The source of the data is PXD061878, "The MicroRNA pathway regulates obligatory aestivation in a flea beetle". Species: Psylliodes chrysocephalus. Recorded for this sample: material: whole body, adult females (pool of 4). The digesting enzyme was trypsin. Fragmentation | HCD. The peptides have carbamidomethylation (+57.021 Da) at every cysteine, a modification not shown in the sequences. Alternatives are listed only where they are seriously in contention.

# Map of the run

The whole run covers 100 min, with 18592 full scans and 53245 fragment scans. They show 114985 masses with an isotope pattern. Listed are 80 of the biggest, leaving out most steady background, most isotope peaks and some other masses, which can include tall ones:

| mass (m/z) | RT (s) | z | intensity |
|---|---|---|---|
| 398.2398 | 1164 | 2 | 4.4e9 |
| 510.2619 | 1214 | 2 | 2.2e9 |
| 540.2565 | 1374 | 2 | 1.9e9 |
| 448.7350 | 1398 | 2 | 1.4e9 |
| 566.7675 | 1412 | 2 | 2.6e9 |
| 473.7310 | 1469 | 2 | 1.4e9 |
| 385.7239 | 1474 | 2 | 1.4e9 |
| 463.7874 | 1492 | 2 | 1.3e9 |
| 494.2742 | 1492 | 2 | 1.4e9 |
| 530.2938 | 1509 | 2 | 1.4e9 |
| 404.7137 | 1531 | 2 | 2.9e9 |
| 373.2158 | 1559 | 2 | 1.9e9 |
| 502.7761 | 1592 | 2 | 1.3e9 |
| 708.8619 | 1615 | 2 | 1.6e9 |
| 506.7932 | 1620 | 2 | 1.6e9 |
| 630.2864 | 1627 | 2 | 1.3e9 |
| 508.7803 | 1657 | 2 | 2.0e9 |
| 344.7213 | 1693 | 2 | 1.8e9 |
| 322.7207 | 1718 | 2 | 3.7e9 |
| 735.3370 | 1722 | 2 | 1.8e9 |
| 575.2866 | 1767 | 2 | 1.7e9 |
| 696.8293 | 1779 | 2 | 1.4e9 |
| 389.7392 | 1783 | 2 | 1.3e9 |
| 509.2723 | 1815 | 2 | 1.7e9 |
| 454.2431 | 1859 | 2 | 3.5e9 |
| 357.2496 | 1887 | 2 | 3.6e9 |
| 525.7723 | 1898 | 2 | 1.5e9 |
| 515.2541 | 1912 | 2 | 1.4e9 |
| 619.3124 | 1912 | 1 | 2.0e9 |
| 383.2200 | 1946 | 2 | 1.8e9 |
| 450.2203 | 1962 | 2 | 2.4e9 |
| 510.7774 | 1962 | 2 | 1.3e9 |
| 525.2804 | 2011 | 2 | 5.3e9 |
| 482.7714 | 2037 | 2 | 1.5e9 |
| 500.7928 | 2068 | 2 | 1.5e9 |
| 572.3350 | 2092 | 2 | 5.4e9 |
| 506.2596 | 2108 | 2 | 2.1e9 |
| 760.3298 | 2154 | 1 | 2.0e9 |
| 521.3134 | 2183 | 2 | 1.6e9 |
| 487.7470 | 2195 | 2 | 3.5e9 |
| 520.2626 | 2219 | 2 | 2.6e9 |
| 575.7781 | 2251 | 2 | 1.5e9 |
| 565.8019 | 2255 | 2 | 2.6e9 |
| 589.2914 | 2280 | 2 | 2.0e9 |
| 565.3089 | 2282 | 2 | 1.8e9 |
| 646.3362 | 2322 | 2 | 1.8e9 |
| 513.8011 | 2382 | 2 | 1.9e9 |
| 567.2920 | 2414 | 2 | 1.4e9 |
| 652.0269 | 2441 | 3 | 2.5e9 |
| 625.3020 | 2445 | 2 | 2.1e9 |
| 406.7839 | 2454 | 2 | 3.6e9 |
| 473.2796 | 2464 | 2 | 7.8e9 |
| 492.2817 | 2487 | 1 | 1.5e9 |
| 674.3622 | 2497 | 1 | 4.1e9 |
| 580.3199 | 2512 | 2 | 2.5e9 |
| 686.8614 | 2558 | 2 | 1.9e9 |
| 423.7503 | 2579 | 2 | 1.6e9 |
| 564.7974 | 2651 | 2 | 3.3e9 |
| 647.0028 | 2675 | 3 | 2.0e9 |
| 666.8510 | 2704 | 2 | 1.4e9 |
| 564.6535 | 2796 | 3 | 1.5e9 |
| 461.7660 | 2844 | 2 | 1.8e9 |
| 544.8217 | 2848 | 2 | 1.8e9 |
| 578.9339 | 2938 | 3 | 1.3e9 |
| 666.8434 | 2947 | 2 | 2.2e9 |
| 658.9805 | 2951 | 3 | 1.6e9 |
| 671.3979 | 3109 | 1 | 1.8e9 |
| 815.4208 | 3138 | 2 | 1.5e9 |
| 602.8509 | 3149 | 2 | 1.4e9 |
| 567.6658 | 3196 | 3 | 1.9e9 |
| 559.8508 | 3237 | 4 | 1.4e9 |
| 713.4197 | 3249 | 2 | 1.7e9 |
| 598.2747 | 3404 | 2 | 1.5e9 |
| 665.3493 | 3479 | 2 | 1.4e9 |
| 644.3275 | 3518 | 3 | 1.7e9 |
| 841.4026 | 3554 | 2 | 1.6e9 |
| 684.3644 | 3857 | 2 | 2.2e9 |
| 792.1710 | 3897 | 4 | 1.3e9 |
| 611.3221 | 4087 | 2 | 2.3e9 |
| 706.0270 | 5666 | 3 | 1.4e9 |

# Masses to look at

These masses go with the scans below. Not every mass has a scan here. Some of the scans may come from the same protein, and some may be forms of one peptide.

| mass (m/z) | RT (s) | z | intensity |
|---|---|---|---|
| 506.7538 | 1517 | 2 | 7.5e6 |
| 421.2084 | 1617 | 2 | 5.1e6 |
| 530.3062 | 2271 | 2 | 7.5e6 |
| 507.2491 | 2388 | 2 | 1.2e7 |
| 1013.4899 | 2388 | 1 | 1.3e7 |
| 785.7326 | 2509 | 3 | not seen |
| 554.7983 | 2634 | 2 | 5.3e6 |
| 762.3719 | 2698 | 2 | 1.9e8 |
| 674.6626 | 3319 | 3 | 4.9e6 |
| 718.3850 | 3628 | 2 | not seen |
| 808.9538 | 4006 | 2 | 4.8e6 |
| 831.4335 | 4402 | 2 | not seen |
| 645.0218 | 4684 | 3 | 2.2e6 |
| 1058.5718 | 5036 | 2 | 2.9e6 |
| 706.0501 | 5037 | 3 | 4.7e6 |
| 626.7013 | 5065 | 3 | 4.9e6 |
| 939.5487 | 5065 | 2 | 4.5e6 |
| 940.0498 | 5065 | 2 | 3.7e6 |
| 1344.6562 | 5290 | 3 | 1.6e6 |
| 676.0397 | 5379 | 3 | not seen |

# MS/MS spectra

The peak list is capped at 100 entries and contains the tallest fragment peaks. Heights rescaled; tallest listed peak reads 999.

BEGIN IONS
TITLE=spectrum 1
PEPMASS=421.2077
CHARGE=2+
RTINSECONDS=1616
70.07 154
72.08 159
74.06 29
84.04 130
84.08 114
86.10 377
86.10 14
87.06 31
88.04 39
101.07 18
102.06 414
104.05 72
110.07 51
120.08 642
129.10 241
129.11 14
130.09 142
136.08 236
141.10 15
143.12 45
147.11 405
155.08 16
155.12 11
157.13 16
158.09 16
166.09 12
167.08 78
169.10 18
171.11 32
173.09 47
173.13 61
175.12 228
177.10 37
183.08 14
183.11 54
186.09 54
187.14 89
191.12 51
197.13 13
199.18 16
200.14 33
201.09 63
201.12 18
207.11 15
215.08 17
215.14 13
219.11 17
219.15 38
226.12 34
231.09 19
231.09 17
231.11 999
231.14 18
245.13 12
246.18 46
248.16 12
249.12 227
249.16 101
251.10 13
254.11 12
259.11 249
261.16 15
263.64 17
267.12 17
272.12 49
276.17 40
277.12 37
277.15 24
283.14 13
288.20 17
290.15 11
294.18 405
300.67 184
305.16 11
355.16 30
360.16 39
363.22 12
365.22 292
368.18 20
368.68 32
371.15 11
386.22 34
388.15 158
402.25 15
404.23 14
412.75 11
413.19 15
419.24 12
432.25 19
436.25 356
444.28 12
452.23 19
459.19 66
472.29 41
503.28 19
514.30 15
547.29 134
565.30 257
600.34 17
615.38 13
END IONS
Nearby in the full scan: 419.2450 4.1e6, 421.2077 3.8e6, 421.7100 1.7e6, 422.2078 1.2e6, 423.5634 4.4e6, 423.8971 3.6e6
Interpretation: EFEAAFK
Estimated probability: 0.90
Protein: 15-hydroxyprostaglandin dehydrogenase [NAD(+)]-like (PSYICH_LOCUS15157, A0A9P0GGX6)
Interpreted peaks: {"y1": 147.11, "y2": 294.18, "y3": 365.22, "y4": 436.25, "y5": 565.30, "b2": 277.12, "y1-18": 129.10, "y1-17": 130.09, "y2-18": 276.17, "y5-18": 547.29, "b2-18": 259.11, "b3-18": 388.15, "b4-18": 459.19, "a1": 102.06, "a2": 249.12, "int(EA-28)": 173.09, "int(EA-18)": 183.08, "int(AF-28)": 191.12, "int(EA)": 201.09, "int(AF)": 219.11, "int(EAA-18)": 254.11, "int(EAA)": 272.12, "int(AAF)": 290.15, "E-18 immonium": 84.04, "K-17 immonium": 84.08, "F immonium": 120.08}

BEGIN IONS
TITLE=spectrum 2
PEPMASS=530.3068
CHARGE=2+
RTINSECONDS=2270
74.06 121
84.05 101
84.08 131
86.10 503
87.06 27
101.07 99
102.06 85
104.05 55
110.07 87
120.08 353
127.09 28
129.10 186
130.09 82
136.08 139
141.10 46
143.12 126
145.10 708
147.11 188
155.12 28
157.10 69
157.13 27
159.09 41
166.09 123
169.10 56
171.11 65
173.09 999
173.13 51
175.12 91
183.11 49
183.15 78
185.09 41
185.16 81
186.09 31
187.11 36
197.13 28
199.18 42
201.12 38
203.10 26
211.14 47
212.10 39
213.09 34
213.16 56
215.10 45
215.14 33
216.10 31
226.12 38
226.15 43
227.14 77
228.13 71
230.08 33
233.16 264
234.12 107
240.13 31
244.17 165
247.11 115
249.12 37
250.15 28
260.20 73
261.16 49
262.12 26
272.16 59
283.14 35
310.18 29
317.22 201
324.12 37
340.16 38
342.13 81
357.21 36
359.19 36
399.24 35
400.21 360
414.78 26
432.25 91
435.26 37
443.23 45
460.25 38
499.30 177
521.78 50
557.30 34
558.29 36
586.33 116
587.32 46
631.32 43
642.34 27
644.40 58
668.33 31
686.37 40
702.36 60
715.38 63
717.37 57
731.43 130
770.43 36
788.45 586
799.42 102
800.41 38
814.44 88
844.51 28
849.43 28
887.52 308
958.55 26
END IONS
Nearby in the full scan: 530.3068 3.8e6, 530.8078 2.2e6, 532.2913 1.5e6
Interpretation: TAVGSIVDGLK
Estimated probability: 0.99
Protein: 2-hydroxyacyl-CoA lyase (PSYICH_LOCUS10580, A0A9P0D4C9)
Interpreted peaks: {"y1": 147.11, "y2": 260.20, "y3": 317.22, "y4": 432.25, "y6": 644.40, "y7": 731.43, "y8": 788.45, "y9": 887.52, "b2": 173.09, "b3": 272.16, "b9": 800.41, "y1-18": 129.10, "y1-17": 130.09, "y7-18^2": 357.21, "y8-18": 770.43, "y9-18^2": 435.26, "a1": 74.06, "a2": 145.10, "a3": 244.17, "int(AV-28)": 143.12, "int(VG)": 157.10, "int(AV)": 171.11, "int(SI-28)": 173.13, "int(SI-18)": 183.11, "int(IV-28)": 185.16, "int(VD-28)": 187.11, "int(SI)": 201.12, "int(IV)": 213.16, "int(VD)": 215.10, "int(AVG)": 228.13, "K-17 immonium": 84.08, "L/I immonium": 86.10}

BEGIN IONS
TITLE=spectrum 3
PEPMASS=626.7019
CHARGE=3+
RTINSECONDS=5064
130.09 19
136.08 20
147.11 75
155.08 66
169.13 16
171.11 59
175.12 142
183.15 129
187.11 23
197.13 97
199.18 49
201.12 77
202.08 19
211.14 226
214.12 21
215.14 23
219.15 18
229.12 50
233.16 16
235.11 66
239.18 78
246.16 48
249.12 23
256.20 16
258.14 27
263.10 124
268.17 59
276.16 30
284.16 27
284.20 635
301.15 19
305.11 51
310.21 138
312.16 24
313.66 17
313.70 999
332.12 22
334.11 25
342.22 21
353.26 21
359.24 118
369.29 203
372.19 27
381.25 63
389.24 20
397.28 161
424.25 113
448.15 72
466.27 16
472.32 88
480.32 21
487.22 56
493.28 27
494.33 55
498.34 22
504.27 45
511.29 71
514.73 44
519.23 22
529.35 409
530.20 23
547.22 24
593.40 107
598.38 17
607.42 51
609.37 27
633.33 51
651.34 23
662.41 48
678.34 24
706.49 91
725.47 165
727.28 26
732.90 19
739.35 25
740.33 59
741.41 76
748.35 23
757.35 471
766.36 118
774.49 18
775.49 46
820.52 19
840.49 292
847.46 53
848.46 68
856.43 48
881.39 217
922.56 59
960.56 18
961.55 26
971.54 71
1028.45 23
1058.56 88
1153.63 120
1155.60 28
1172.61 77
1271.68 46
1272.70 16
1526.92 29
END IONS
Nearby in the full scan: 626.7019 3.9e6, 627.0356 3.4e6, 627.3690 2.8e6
Interpretation: LGLIPLVNSMDVPGILAR
Estimated probability: 0.99
Protein: Glutamyl-tRNA(Gln) amidotransferase subunit A, mitochondrial (GatA, A0A9P0CUP3)
Interpreted peaks: {"y1": 175.12, "y2": 246.16, "y3": 359.24, "y4": 472.32, "y5": 529.35, "y6^2": 313.70, "y7": 725.47, "y8": 840.49, "y9": 971.54, "y10": 1058.56, "y11": 1172.61, "y12": 1271.68, "y14^2": 741.41, "b2": 171.11, "b3": 284.20, "b4": 397.28, "b5": 494.33, "b6": 607.42, "b7": 706.49, "b8": 820.52, "b11": 1153.63, "y3-17": 342.22, "y6-17": 609.37, "y11-17": 1155.60, "y14-17^2": 732.90, "a3": 256.20, "a4": 369.29, "int(PG)": 155.08, "int(VP-28)": 169.13, "int(IP-28)": 183.15, "int(VP)": 197.13, "int(NS)": 202.08, "int(IP)": 211.14, "int(VN)": 214.12, "int(PGI)": 268.17, "int(VNS)": 301.15, "int(PLV)": 310.21, "int(DVP)": 312.16, "int(SMD)": 334.11, "int(GLIP)": 381.25, "int(PLVN)": 424.25, "int(NSMD)": 448.15, "int(PLVNS)": 511.29}

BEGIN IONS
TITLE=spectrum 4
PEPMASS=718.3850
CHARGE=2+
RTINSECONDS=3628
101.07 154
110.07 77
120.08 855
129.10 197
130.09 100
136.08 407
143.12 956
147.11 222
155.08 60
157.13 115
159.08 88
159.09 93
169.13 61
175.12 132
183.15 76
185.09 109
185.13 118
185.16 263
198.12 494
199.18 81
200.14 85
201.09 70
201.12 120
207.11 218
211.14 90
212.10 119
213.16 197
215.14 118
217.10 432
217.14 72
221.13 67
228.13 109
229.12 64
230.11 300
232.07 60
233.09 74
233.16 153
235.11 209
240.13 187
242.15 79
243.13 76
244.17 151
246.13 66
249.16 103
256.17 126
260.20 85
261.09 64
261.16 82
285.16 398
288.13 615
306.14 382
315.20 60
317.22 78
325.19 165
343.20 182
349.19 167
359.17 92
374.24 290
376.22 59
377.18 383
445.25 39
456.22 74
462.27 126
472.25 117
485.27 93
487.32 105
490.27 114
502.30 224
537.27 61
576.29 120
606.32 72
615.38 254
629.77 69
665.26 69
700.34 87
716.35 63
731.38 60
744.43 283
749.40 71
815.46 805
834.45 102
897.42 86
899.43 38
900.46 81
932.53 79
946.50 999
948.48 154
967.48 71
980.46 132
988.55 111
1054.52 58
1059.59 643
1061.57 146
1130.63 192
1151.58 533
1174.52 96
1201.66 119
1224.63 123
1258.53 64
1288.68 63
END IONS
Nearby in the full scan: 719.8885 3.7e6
Interpretation: FSAALMAEIQGGLK
Estimated probability: 0.99
Protein: L-lactate dehydrogenase (PSYICH_LOCUS1079, A0A9P0CGD2)
Interpreted peaks: {"y1": 147.11, "y2": 260.20, "y3": 317.22, "y4": 374.24, "y5": 502.30, "y6": 615.38, "y7": 744.43, "y8": 815.46, "y9": 946.50, "y10": 1059.59, "y11": 1130.63, "y12": 1201.66, "y13": 1288.68, "b2": 235.11, "b3": 306.14, "b4": 377.18, "b5": 490.27, "y1-18": 129.10, "y1-17": 130.09, "y5-17": 485.27, "b2-18": 217.10, "b3-18": 288.13, "b4-18": 359.17, "b5-18": 472.25, "a2": 207.11, "a4": 349.19, "a5": 462.27, "int(AL-28)": 157.13, "int(SA)": 159.08, "int(AL)": 185.13, "int(AE)": 201.09, "int(SAA-18)": 212.10, "int(EI-28)": 215.14, "int(GGL)": 228.13, "int(SAA)": 230.11, "int(IQ)": 242.15, "int(EI)": 243.13, "int(AAL)": 256.17, "int(SAAL)": 343.20, "Q immonium": 101.07, "F immonium": 120.08}

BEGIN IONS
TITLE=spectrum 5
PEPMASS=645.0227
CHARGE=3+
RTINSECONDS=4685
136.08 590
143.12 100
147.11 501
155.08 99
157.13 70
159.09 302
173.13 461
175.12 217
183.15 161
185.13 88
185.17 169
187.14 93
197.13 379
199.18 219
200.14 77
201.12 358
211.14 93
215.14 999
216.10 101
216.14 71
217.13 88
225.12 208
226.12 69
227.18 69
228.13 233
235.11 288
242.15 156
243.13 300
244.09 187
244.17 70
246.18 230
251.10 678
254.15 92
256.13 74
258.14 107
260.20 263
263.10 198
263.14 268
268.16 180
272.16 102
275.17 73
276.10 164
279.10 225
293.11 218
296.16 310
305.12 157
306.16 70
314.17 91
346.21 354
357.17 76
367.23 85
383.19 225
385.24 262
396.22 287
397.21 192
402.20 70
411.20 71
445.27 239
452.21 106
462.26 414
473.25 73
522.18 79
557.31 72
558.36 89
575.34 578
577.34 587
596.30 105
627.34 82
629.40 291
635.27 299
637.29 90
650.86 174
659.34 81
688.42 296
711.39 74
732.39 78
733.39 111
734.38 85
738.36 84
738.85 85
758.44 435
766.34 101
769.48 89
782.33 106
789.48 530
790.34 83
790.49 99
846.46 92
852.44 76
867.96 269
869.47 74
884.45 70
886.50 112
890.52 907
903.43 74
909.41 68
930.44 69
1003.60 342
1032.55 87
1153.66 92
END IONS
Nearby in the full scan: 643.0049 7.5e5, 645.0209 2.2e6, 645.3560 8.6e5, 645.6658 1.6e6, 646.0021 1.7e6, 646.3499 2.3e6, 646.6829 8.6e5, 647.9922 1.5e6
Interpretation: EIASSLNSQLTTLLSEVK
Estimated probability: 0.99
Protein: Rho guanine nucleotide exchange factor 11 (PSYICH_LOCUS7871, A0A9P0CWV9)
Interpreted peaks: {"y1": 147.11, "y2": 246.18, "y4": 462.26, "y5": 575.34, "y6": 688.42, "y7": 789.48, "y8": 890.52, "y9": 1003.60, "b2": 243.13, "b3": 314.17, "b9": 930.44, "b2-18": 225.12, "b3-18": 296.16, "b4-18": 383.19, "a2": 215.14, "int(IAS-18)": 254.15, "int(IAS)": 272.16, "int(SSLN)": 402.20}
Probable second peptide in the scan: DYENLFPGLQEAIVAQK/3 at m/z 645.67, with b2 279.10, y3 346.21, y4 445.27, b4 522.18, y5 558.36, y6 629.40, b5 635.27, y7 758.44, b6 782.33, y8 886.50, y11 1153.66

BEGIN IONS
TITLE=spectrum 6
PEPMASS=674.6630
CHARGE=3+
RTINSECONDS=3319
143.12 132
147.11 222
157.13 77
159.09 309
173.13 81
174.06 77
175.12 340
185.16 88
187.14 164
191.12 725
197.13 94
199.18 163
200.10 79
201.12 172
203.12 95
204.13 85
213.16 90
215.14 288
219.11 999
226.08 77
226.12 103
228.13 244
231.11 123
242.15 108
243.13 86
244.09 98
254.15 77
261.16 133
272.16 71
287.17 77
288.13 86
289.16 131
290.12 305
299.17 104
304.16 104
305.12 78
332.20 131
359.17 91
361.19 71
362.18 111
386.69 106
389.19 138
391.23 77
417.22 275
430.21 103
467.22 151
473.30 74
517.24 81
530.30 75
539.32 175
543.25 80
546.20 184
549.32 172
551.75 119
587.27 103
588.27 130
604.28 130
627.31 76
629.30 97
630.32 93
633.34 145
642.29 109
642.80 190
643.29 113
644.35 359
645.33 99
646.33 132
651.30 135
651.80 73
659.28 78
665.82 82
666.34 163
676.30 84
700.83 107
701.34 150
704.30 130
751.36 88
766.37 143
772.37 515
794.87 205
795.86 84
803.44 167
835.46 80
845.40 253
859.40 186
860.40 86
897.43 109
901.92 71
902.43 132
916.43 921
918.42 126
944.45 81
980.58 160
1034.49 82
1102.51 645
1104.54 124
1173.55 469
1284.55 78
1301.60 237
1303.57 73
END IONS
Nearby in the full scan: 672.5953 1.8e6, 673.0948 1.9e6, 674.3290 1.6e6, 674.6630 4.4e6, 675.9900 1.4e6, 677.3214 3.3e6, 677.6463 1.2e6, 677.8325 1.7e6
Interpretation: FAITGMVQAWGSPAHYER as its M+1 isotope
Estimated probability: 0.99
Protein: 15-hydroxyprostaglandin dehydrogenase [NAD(+)]-like (PSYICH_LOCUS15157, A0A9P0GGX6)
Interpreted peaks: {"y1": 175.12, "y2": 304.16, "y3": 467.22, "y4": 604.28, "y6": 772.37, "y6^2": 386.69, "y7": 859.40, "y7^2": 430.21, "y8": 916.43, "y9": 1102.51, "y9^2": 551.75, "y10": 1173.55, "y11": 1301.60, "y11^2": 651.30, "y14^2": 794.87, "y15^2": 845.40, "b2": 219.11, "b3": 332.20, "y9-17^2": 543.25, "y11-17^2": 642.80, "b9-17": 902.43, "a2": 191.12, "int(IT-28)": 187.14, "int(IT-18)": 197.13, "int(QA)": 200.10, "int(MV-28)": 203.12, "int(IT)": 215.14, "int(VQ)": 228.13, "int(MV)": 231.11, "int(ITG)": 272.16, "int(TGM)": 290.12, "int(TGMV)": 389.19, "W immonium": 159.09}

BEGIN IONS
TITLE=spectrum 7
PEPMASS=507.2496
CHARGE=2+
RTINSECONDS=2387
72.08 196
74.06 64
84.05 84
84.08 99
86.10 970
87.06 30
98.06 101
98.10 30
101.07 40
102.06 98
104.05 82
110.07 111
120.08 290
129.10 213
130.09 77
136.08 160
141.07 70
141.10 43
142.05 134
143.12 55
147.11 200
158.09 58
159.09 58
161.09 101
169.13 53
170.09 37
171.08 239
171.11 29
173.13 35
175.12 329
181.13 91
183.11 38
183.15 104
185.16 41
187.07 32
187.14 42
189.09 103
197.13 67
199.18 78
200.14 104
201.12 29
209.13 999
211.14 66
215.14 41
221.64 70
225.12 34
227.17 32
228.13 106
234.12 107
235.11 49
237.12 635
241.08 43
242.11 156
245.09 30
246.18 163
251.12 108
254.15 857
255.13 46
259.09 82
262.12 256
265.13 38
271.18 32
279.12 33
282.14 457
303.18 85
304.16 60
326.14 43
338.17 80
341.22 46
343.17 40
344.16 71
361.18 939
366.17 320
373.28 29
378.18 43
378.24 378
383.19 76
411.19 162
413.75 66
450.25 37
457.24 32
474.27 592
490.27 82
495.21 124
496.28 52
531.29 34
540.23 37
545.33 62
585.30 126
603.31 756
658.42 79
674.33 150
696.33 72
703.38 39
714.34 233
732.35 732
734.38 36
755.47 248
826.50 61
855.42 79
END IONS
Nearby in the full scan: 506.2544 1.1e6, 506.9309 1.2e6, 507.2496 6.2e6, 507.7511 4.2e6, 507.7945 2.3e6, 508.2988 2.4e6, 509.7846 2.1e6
Interpretation: PPSEEVAER
Estimated probability: 0.95
Protein: Rho guanine nucleotide exchange factor 11 (PSYICH_LOCUS7871, A0A9P0CWV9)
Interpreted peaks: {"y1": 175.12, "y2": 304.16, "y4": 474.27, "y5": 603.31, "y6": 732.35, "b3": 282.14, "b4": 411.19, "b5": 540.23, "y1-17": 158.09, "y4-17": 457.24, "y5-18": 585.30, "y6-18": 714.34, "a3": 254.15, "a4": 383.19, "V immonium": 72.08, "E-18 immonium": 84.05, "E immonium": 102.06}

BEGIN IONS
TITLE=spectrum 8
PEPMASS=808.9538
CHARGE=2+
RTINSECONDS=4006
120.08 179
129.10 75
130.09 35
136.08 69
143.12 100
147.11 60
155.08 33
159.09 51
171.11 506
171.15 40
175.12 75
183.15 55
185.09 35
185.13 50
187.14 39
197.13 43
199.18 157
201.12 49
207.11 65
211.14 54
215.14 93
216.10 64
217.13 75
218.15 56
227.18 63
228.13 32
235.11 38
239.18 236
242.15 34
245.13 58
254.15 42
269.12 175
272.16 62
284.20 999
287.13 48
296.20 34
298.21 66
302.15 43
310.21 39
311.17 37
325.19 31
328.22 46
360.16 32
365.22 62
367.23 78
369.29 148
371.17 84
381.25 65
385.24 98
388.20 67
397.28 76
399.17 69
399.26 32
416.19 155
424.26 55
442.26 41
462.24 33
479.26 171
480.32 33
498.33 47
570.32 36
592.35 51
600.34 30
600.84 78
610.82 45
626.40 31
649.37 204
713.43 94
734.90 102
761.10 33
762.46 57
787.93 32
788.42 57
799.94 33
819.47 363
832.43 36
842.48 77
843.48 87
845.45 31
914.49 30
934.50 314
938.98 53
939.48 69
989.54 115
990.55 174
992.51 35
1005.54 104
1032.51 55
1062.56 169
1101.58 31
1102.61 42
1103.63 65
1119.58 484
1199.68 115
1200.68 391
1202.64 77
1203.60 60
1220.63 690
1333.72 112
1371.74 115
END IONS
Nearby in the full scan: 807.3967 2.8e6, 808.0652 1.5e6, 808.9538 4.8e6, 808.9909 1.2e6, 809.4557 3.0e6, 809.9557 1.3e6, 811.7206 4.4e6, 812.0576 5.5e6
Interpretation: VALITGGAN[Deamidated]GIGLNFAK
Estimated probability: 0.99
Protein: 15-hydroxyprostaglandin dehydrogenase [NAD(+)]-like (PSYICH_LOCUS15157, A0A9P0GGX6)
Interpreted peaks: {"y1": 147.11, "y2": 218.15, "y3": 365.22, "y4": 479.26, "y5": 592.35, "y6": 649.37, "y7": 762.46, "y8": 819.47, "y9": 934.50, "y10": 1005.54, "y11": 1062.56, "y12": 1119.58, "y13": 1220.63, "y13^2": 610.82, "y14": 1333.72, "b2": 171.11, "b3": 284.20, "b4": 397.28, "b5": 498.33, "y1-18": 129.10, "y1-17": 130.09, "y2-17": 201.12, "y4-17": 462.24, "y13-18": 1202.64, "y13-17": 1203.60, "b5-18": 480.32, "a2": 143.12, "a4": 369.29, "int(AL)": 185.13, "int(IT-28)": 187.14, "int(IT-18)": 197.13, "int(LI-28)": 199.18, "int(IT)": 215.14, "int(TGG)": 216.10, "int(LI)": 227.18, "int(LN)": 228.13, "int(TGGA)": 287.13, "int(ALI)": 298.21, "int(LIT-18)": 310.21, "int(LIT)": 328.22, "int(LITG)": 385.24, "int(ALIT)": 399.26, "F immonium": 120.08}

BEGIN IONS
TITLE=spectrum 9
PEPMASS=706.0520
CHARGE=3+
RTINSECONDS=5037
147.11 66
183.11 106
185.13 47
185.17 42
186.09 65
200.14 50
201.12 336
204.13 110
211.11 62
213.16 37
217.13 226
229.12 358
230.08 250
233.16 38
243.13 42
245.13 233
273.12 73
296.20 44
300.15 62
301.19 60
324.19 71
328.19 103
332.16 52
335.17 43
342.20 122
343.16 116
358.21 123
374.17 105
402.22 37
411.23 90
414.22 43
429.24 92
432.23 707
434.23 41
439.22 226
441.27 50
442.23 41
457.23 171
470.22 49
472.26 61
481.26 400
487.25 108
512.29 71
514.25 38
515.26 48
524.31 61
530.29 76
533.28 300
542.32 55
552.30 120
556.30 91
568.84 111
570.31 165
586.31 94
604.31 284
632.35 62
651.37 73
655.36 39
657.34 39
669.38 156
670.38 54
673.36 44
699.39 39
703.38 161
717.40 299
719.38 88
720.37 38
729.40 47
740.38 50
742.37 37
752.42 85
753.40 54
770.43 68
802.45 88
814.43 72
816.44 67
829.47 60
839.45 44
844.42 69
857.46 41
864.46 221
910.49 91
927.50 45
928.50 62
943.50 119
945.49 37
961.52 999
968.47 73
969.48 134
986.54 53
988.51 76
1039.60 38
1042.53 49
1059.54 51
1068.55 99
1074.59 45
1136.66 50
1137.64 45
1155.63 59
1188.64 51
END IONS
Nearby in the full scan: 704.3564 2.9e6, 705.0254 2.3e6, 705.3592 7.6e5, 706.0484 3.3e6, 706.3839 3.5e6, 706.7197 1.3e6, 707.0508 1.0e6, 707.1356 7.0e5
Interpretation: EVIDLVTSANLPFLATPMGK
Estimated probability: 0.99
Protein: 2-hydroxyacyl-CoA lyase (PSYICH_LOCUS10580, A0A9P0D4C9)
Interpreted peaks: {"y1": 147.11, "y2": 204.13, "y3": 335.17, "y4": 432.23, "y5": 533.28, "y6": 604.31, "y7": 717.40, "y8": 864.46, "y9": 961.52, "y9^2": 481.26, "y11": 1188.64, "b2": 229.12, "b3": 342.20, "b4": 457.23, "b5": 570.31, "b6": 669.38, "b7": 770.43, "b8": 857.46, "b9": 928.50, "b10": 1042.53, "b11": 1155.63, "y4-18": 414.22, "y5-18": 515.26, "y6-18": 586.31, "y7-18": 699.39, "y9-18": 943.50, "y9-18^2": 472.26, "b2-18": 211.11, "b3-18": 324.19, "b4-18": 439.22, "b5-18": 552.30, "b6-18": 651.37, "b7-18": 752.42, "b8-18": 839.45, "b9-18": 910.49, "a2": 201.12, "a5": 542.32, "a8": 829.47, "int(LA)": 185.13, "int(VI-28)": 185.17, "int(AN)": 186.09, "int(VI)": 213.16, "int(PF-28)": 217.13, "int(PF)": 245.13, "int(SAN)": 273.12, "int(VID)": 328.19, "int(LPF)": 358.21, "int(TSAN)": 374.17, "int(VIDL)": 441.27}

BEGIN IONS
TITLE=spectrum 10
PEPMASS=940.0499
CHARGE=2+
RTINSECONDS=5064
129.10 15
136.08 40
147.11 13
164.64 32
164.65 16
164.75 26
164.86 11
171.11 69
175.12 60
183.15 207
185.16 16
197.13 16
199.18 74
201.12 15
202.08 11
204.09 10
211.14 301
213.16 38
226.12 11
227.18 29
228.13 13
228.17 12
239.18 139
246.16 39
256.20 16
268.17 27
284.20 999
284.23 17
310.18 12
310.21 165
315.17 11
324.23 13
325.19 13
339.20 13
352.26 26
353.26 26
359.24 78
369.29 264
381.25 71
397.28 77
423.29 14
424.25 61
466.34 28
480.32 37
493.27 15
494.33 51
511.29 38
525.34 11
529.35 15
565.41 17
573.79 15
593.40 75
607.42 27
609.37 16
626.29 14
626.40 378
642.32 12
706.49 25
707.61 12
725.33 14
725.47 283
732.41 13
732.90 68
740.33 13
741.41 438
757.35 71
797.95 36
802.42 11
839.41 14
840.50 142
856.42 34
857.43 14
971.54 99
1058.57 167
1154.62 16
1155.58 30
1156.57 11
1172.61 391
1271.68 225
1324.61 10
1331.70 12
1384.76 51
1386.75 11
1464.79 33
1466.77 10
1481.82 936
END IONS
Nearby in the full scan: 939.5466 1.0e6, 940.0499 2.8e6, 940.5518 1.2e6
Interpretation: LGLIPLVNSMDVPGILAR as its M+1 isotope
Estimated probability: 0.99
Protein: Glutamyl-tRNA(Gln) amidotransferase subunit A, mitochondrial (GatA, A0A9P0CUP3)
Interpreted peaks: {"y1": 175.12, "y2": 246.16, "y3": 359.24, "y5": 529.35, "y6": 626.40, "y7": 725.47, "y8": 840.50, "y9": 971.54, "y10": 1058.57, "y11": 1172.61, "y12": 1271.68, "y13": 1384.76, "y14": 1481.82, "y14^2": 741.41, "y15^2": 797.95, "b2": 171.11, "b3": 284.20, "b4": 397.28, "b5": 494.33, "b6": 607.42, "b7": 706.49, "y6-17": 609.37, "y11-17": 1155.58, "y14-17": 1464.79, "y14-18^2": 732.41, "y14-17^2": 732.90, "a3": 256.20, "a4": 369.29, "a5": 466.34, "int(IP-28)": 183.15, "int(LV-28)": 185.16, "int(VP)": 197.13, "int(LI-28)": 199.18, "int(NS)": 202.08, "int(IP)": 211.14, "int(LV)": 213.16, "int(LI)": 227.18, "int(PGI)": 268.17, "int(PLV)": 310.21, "int(LIP)": 324.23, "int(GLIP)": 381.25, "int(PLVN)": 424.25, "int(PLVNS)": 511.29, "int(PLVNSM)": 642.32}

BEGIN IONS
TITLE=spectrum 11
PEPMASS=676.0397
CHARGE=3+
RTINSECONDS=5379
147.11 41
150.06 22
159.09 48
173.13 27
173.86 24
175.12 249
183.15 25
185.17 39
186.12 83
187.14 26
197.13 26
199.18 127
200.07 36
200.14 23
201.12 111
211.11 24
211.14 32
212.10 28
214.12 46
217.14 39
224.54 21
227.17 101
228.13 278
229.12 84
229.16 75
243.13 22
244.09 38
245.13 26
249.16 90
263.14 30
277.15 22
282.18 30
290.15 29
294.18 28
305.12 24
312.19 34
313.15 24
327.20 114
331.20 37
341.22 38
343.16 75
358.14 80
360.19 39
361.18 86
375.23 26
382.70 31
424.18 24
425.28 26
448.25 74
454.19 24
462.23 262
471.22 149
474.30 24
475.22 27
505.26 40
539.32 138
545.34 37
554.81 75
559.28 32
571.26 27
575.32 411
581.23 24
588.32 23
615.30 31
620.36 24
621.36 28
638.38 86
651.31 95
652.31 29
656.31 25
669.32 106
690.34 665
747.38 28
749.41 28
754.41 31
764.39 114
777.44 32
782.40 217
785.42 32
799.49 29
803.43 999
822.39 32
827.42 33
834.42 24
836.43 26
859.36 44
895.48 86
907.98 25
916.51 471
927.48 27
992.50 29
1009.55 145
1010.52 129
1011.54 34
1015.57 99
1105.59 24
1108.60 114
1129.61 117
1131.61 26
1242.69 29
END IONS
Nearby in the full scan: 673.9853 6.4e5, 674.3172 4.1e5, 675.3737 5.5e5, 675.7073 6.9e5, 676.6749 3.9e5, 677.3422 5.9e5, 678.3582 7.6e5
Interpretation: INDQPTIINVIIDLTADR as its M+2 isotope
Estimated probability: 0.99
Protein: 2-hydroxyacyl-CoA lyase (PSYICH_LOCUS10580, A0A9P0D4C9)
Interpreted peaks: {"y1": 175.12, "y2": 290.15, "y3": 361.18, "y4": 462.23, "y5": 575.32, "y6": 690.34, "y7": 803.43, "y8": 916.51, "y9": 1015.57, "y10": 1129.61, "y11": 1242.69, "y14^2": 777.44, "b2": 228.13, "b3": 343.16, "b4": 471.22, "b6": 669.32, "b7": 782.40, "b8": 895.48, "b9": 1009.55, "b10": 1108.60, "y7-18": 785.42, "b2-17": 211.11, "b4-17": 454.19, "b6-18": 651.31, "b7-18": 764.39, "b9-17": 992.50, "a2": 200.14, "a7": 754.41, "int(NV-28)": 186.12, "int(II-28)": 199.18, "int(ID-28)": 201.12, "int(NV)": 214.12, "int(II)": 227.17, "int(ID)": 229.12, "int(DQ)": 244.09, "int(PTI)": 312.19, "int(INV)": 327.20, "int(IIN)": 341.22, "int(NDQ)": 358.14, "int(PTIIN)": 539.32, "int(PTIINV)": 638.38}

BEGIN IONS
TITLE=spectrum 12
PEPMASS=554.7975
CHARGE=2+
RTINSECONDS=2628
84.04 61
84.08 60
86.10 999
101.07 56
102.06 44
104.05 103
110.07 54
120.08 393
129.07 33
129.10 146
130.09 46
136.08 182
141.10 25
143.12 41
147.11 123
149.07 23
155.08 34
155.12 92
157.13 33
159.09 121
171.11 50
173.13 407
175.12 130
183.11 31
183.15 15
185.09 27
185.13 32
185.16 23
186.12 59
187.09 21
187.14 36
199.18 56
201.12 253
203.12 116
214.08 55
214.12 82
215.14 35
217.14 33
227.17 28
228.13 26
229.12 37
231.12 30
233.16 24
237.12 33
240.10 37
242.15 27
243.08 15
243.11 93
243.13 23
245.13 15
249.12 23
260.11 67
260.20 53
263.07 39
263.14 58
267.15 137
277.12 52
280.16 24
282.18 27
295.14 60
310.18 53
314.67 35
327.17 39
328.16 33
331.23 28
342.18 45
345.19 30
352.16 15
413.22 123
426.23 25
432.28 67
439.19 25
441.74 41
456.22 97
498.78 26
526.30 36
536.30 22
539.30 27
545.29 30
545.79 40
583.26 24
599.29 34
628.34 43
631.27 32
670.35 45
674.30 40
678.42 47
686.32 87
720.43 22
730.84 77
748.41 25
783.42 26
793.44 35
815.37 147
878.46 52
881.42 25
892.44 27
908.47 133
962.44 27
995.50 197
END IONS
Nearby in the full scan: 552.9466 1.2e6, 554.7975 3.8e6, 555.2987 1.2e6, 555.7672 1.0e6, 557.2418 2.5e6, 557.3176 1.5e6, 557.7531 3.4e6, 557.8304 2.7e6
Interpretation: QQMALEFIK as its M+1 isotope
Estimated probability: 0.55
Protein: Rho guanine nucleotide exchange factor 11 (PSYICH_LOCUS7871, A0A9P0CWV9), if the peptide is right
Interpreted peaks: {"y1": 147.11, "y2": 260.20, "y6": 720.43, "y7^2": 426.23, "y1-18": 129.10, "y1-17": 130.09, "b2-17": 240.10, "a1": 101.07, "prec-18^2": 545.29, "E-18 immonium": 84.04, "K-17 immonium": 84.08, "L/I immonium": 86.10, "E immonium": 102.06, "M immonium": 104.05, "F immonium": 120.08, "prec-18^2 isotope": 545.79}

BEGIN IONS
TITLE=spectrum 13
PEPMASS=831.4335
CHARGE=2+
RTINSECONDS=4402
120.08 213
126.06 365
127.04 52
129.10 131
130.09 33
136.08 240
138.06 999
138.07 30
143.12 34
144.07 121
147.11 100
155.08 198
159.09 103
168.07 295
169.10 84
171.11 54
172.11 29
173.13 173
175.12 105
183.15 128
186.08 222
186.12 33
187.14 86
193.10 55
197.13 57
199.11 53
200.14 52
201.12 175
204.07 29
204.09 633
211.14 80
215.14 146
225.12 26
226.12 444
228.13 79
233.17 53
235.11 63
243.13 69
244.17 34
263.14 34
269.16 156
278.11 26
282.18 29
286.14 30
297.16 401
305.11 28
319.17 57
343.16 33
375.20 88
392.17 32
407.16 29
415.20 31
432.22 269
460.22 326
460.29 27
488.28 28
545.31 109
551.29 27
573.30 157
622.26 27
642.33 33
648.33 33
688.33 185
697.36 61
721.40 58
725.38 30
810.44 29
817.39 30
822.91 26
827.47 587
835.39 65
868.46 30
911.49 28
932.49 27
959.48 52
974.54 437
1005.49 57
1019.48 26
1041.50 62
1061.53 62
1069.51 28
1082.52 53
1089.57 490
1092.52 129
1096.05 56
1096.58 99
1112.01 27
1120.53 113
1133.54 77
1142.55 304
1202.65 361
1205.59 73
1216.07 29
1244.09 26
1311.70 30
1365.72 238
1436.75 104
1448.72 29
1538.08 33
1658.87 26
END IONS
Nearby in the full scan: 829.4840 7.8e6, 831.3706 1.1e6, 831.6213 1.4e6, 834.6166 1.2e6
Interpretation: PGAAYLDFPANILSGR
Estimated probability: 0.99
Protein: 2-hydroxyacyl-CoA lyase (PSYICH_LOCUS10580, A0A9P0D4C9)
Interpreted peaks: {"y1": 175.12, "y3": 319.17, "y8": 827.47, "y9": 974.54, "y10": 1089.57, "y11": 1202.65, "y12": 1365.72, "y13": 1436.75, "b2": 155.08, "b3": 226.12, "b4": 297.16, "b5": 460.22, "b6": 573.30, "b7": 688.33, "b8": 835.39, "y8-17": 810.44, "b8-18": 817.39, "a4": 269.16, "a6": 545.31, "F immonium": 120.08, "Y immonium": 136.08}

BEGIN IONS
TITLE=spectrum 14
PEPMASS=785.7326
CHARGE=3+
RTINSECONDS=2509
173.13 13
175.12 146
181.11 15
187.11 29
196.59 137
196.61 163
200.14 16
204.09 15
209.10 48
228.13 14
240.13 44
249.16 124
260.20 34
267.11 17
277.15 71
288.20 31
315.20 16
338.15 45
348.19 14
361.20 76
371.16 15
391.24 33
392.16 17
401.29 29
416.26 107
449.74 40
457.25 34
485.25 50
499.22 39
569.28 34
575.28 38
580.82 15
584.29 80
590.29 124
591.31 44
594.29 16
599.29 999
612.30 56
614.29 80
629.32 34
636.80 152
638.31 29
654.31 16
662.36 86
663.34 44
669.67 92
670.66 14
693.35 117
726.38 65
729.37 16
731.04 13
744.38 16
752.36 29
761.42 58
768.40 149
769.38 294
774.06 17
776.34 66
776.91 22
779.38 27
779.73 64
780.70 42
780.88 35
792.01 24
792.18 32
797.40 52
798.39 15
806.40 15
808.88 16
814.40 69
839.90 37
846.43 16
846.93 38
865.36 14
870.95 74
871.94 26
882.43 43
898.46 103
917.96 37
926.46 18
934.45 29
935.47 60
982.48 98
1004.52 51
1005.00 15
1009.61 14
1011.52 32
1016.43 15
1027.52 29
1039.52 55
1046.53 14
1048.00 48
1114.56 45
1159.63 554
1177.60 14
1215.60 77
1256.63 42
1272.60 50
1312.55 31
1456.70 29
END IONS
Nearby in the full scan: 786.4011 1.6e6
Interpretation: YIAHEIGNLQTSEHVAAEMIK as its M+1 isotope
Estimated probability: 0.99
Protein: 15-hydroxyprostaglandin dehydrogenase [NAD(+)]-like (PSYICH_LOCUS15157, A0A9P0GGX6)
Interpreted peaks: {"y2": 260.20, "y3": 391.24, "y5": 591.31, "y6": 662.36, "y7": 761.42, "y8^2": 449.74, "y9": 1027.52, "y10": 1114.56, "y11": 1215.60, "y15^2": 814.40, "y16^2": 870.95, "y17^2": 935.47, "y18^3": 669.67, "y19^2": 1039.52, "y19^3": 693.35, "y20^3": 731.04, "b2": 277.15, "b3": 348.19, "b4": 485.25, "b5": 614.29, "b9": 1011.52, "b13": 1456.70, "b14^2": 797.40, "b15^2": 846.93, "b16^2": 882.43, "b17^2": 917.96, "b18^2": 982.48, "b19^2": 1048.00, "y11-18^2": 599.29, "y12-18^2": 663.34, "y14-18^2": 776.91, "y17-18^2": 926.46, "b11-17^2": 612.30, "a2": 249.16, "a4": 457.25, "prec-18^3": 779.38, "prec-17^3": 779.73, "int(AH-28)": 181.11, "int(NL-28)": 200.14, "int(AH)": 209.10, "int(NL)": 228.13, "int(HE)": 267.11, "int(AHE)": 338.15}

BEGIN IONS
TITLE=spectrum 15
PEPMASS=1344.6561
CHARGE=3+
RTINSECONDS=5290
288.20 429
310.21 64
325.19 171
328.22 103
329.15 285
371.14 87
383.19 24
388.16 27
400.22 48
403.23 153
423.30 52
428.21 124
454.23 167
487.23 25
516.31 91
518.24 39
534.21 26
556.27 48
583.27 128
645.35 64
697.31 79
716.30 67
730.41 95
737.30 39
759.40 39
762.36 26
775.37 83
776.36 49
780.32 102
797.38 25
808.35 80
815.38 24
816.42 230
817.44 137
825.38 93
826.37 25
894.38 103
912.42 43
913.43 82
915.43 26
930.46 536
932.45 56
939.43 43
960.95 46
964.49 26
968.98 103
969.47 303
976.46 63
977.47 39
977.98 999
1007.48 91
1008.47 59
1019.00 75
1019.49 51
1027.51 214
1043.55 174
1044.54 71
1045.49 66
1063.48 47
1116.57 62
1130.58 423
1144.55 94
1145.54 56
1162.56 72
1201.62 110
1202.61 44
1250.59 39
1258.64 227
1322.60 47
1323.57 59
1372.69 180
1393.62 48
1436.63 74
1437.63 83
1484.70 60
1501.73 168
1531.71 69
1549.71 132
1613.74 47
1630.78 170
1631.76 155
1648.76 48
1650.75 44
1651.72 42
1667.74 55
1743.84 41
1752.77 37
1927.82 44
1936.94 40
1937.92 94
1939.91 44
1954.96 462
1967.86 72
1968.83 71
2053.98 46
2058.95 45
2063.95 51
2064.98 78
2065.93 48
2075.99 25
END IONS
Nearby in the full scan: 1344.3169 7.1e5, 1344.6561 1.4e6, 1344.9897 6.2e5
Interpretation: none found

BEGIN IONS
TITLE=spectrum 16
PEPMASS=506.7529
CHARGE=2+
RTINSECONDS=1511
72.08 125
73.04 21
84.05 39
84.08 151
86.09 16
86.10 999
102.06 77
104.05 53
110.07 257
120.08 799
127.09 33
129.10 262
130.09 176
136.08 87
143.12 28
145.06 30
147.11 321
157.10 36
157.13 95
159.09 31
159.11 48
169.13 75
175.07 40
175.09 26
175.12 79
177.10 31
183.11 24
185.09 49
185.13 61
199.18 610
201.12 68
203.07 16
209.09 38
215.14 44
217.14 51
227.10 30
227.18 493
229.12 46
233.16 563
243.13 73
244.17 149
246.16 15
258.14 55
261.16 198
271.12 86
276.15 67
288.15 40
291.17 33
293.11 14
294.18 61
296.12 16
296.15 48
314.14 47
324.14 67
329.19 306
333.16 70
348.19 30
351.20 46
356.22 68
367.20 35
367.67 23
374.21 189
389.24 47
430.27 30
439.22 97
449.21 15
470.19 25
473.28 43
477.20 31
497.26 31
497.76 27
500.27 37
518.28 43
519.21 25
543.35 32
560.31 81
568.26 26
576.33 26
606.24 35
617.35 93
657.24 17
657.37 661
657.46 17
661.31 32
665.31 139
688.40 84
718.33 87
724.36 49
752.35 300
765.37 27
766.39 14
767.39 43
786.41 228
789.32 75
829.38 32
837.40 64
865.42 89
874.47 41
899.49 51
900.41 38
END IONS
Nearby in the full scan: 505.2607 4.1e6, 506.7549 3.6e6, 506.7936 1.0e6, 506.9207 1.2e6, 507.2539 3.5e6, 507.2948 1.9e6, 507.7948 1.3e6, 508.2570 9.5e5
Interpretation: FLSPEYEK
Estimated probability: 0.99
Protein: 15-hydroxyprostaglandin dehydrogenase [NAD(+)]-like (PSYICH_LOCUS15157, A0A9P0GGX6)
Interpreted peaks: {"y1": 147.11, "y2": 276.15, "y3": 439.22, "y4": 568.26, "y5": 665.31, "y5^2": 333.16, "y6": 752.35, "b2": 261.16, "b3": 348.19, "y1-18": 129.10, "y1-17": 130.09, "y2-18": 258.14, "y6-18^2": 367.67, "a2": 233.16, "int(SPE)": 314.14, "int(SPEY)": 477.20, "int(PEYE)": 519.21, "E-18 immonium": 84.05, "K-17 immonium": 84.08, "L/I immonium": 86.10, "E immonium": 102.06, "F immonium": 120.08, "Y immonium": 136.08}

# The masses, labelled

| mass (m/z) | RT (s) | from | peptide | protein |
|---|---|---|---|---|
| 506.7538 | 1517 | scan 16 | FLSPEYEK | 15-hydroxyprostaglandin dehydrogenase [NAD(+)]-like (A0A9P0GGX6) |
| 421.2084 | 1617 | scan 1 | EFEAAFK | 15-hydroxyprostaglandin dehydrogenase [NAD(+)]-like (A0A9P0GGX6) |
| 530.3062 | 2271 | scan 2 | TAVGSIVDGLK | 2-hydroxyacyl-CoA lyase (A0A9P0D4C9) |
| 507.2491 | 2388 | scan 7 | PPSEEVAER | Rho guanine nucleotide exchange factor 11 (A0A9P0CWV9) |
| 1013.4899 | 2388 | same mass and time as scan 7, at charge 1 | PPSEEVAER | Rho guanine nucleotide exchange factor 11 (A0A9P0CWV9) |
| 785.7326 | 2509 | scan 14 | YIAHEIGNLQTSEHVAAEMIK as its M+1 isotope | 15-hydroxyprostaglandin dehydrogenase [NAD(+)]-like (A0A9P0GGX6) |
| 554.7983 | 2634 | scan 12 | QQMALEFIK as its M+1 isotope (uncertain) | Rho guanine nucleotide exchange factor 11 (A0A9P0CWV9), if the peptide is right |
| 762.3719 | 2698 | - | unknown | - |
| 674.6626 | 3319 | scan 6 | FAITGMVQAWGSPAHYER as its M+1 isotope | 15-hydroxyprostaglandin dehydrogenase [NAD(+)]-like (A0A9P0GGX6) |
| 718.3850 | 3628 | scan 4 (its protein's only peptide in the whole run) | FSAALMAEIQGGLK | L-lactate dehydrogenase (A0A9P0CGD2) (rests on one peptide) |
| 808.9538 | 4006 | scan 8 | VALITGGAN[Deamidated]GIGLNFAK | 15-hydroxyprostaglandin dehydrogenase [NAD(+)]-like (A0A9P0GGX6) |
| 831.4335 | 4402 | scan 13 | PGAAYLDFPANILSGR | 2-hydroxyacyl-CoA lyase (A0A9P0D4C9) |
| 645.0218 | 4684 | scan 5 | EIASSLNSQLTTLLSEVK | Rho guanine nucleotide exchange factor 11 (A0A9P0CWV9) |
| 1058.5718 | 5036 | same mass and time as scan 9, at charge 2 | EVIDLVTSANLPFLATPMGK | 2-hydroxyacyl-CoA lyase (A0A9P0D4C9) |
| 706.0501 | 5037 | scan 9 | EVIDLVTSANLPFLATPMGK | 2-hydroxyacyl-CoA lyase (A0A9P0D4C9) |
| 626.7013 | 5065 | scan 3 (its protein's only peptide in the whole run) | LGLIPLVNSMDVPGILAR | GatA (rests on one peptide) |
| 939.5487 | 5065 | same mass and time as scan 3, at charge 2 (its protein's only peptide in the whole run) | LGLIPLVNSMDVPGILAR | GatA (rests on one peptide) |
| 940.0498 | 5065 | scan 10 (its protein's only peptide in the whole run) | LGLIPLVNSMDVPGILAR as its M+1 isotope | GatA (rests on one peptide) |
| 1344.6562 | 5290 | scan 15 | unknown | - |
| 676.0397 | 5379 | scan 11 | INDQPTIINVIIDLTADR as its M+2 isotope | 2-hydroxyacyl-CoA lyase (A0A9P0D4C9) |

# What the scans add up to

- Scans 1, 6, 8, 14 and 16: 5 peptides of 15-hydroxyprostaglandin dehydrogenase [NAD(+)]-like (PSYICH_LOCUS15157, A0A9P0GGX6). These scans cover residues 9-25, 73-79, 160-177, 201-208 and 212-232 of its 266 residues.
- Scans 2, 9, 11 and 13: 4 peptides of 2-hydroxyacyl-CoA lyase (PSYICH_LOCUS10580, A0A9P0D4C9). These scans cover residues 153-168, 222-241, 317-327 and 541-558 of its 571 residues.
- Scans 5 and 7: 2 peptides of Rho guanine nucleotide exchange factor 11 (PSYICH_LOCUS7871, A0A9P0CWV9). These scans cover residues 1378-1386 and 1588-1605 of its 1669 residues. Scan 12 may belong here too.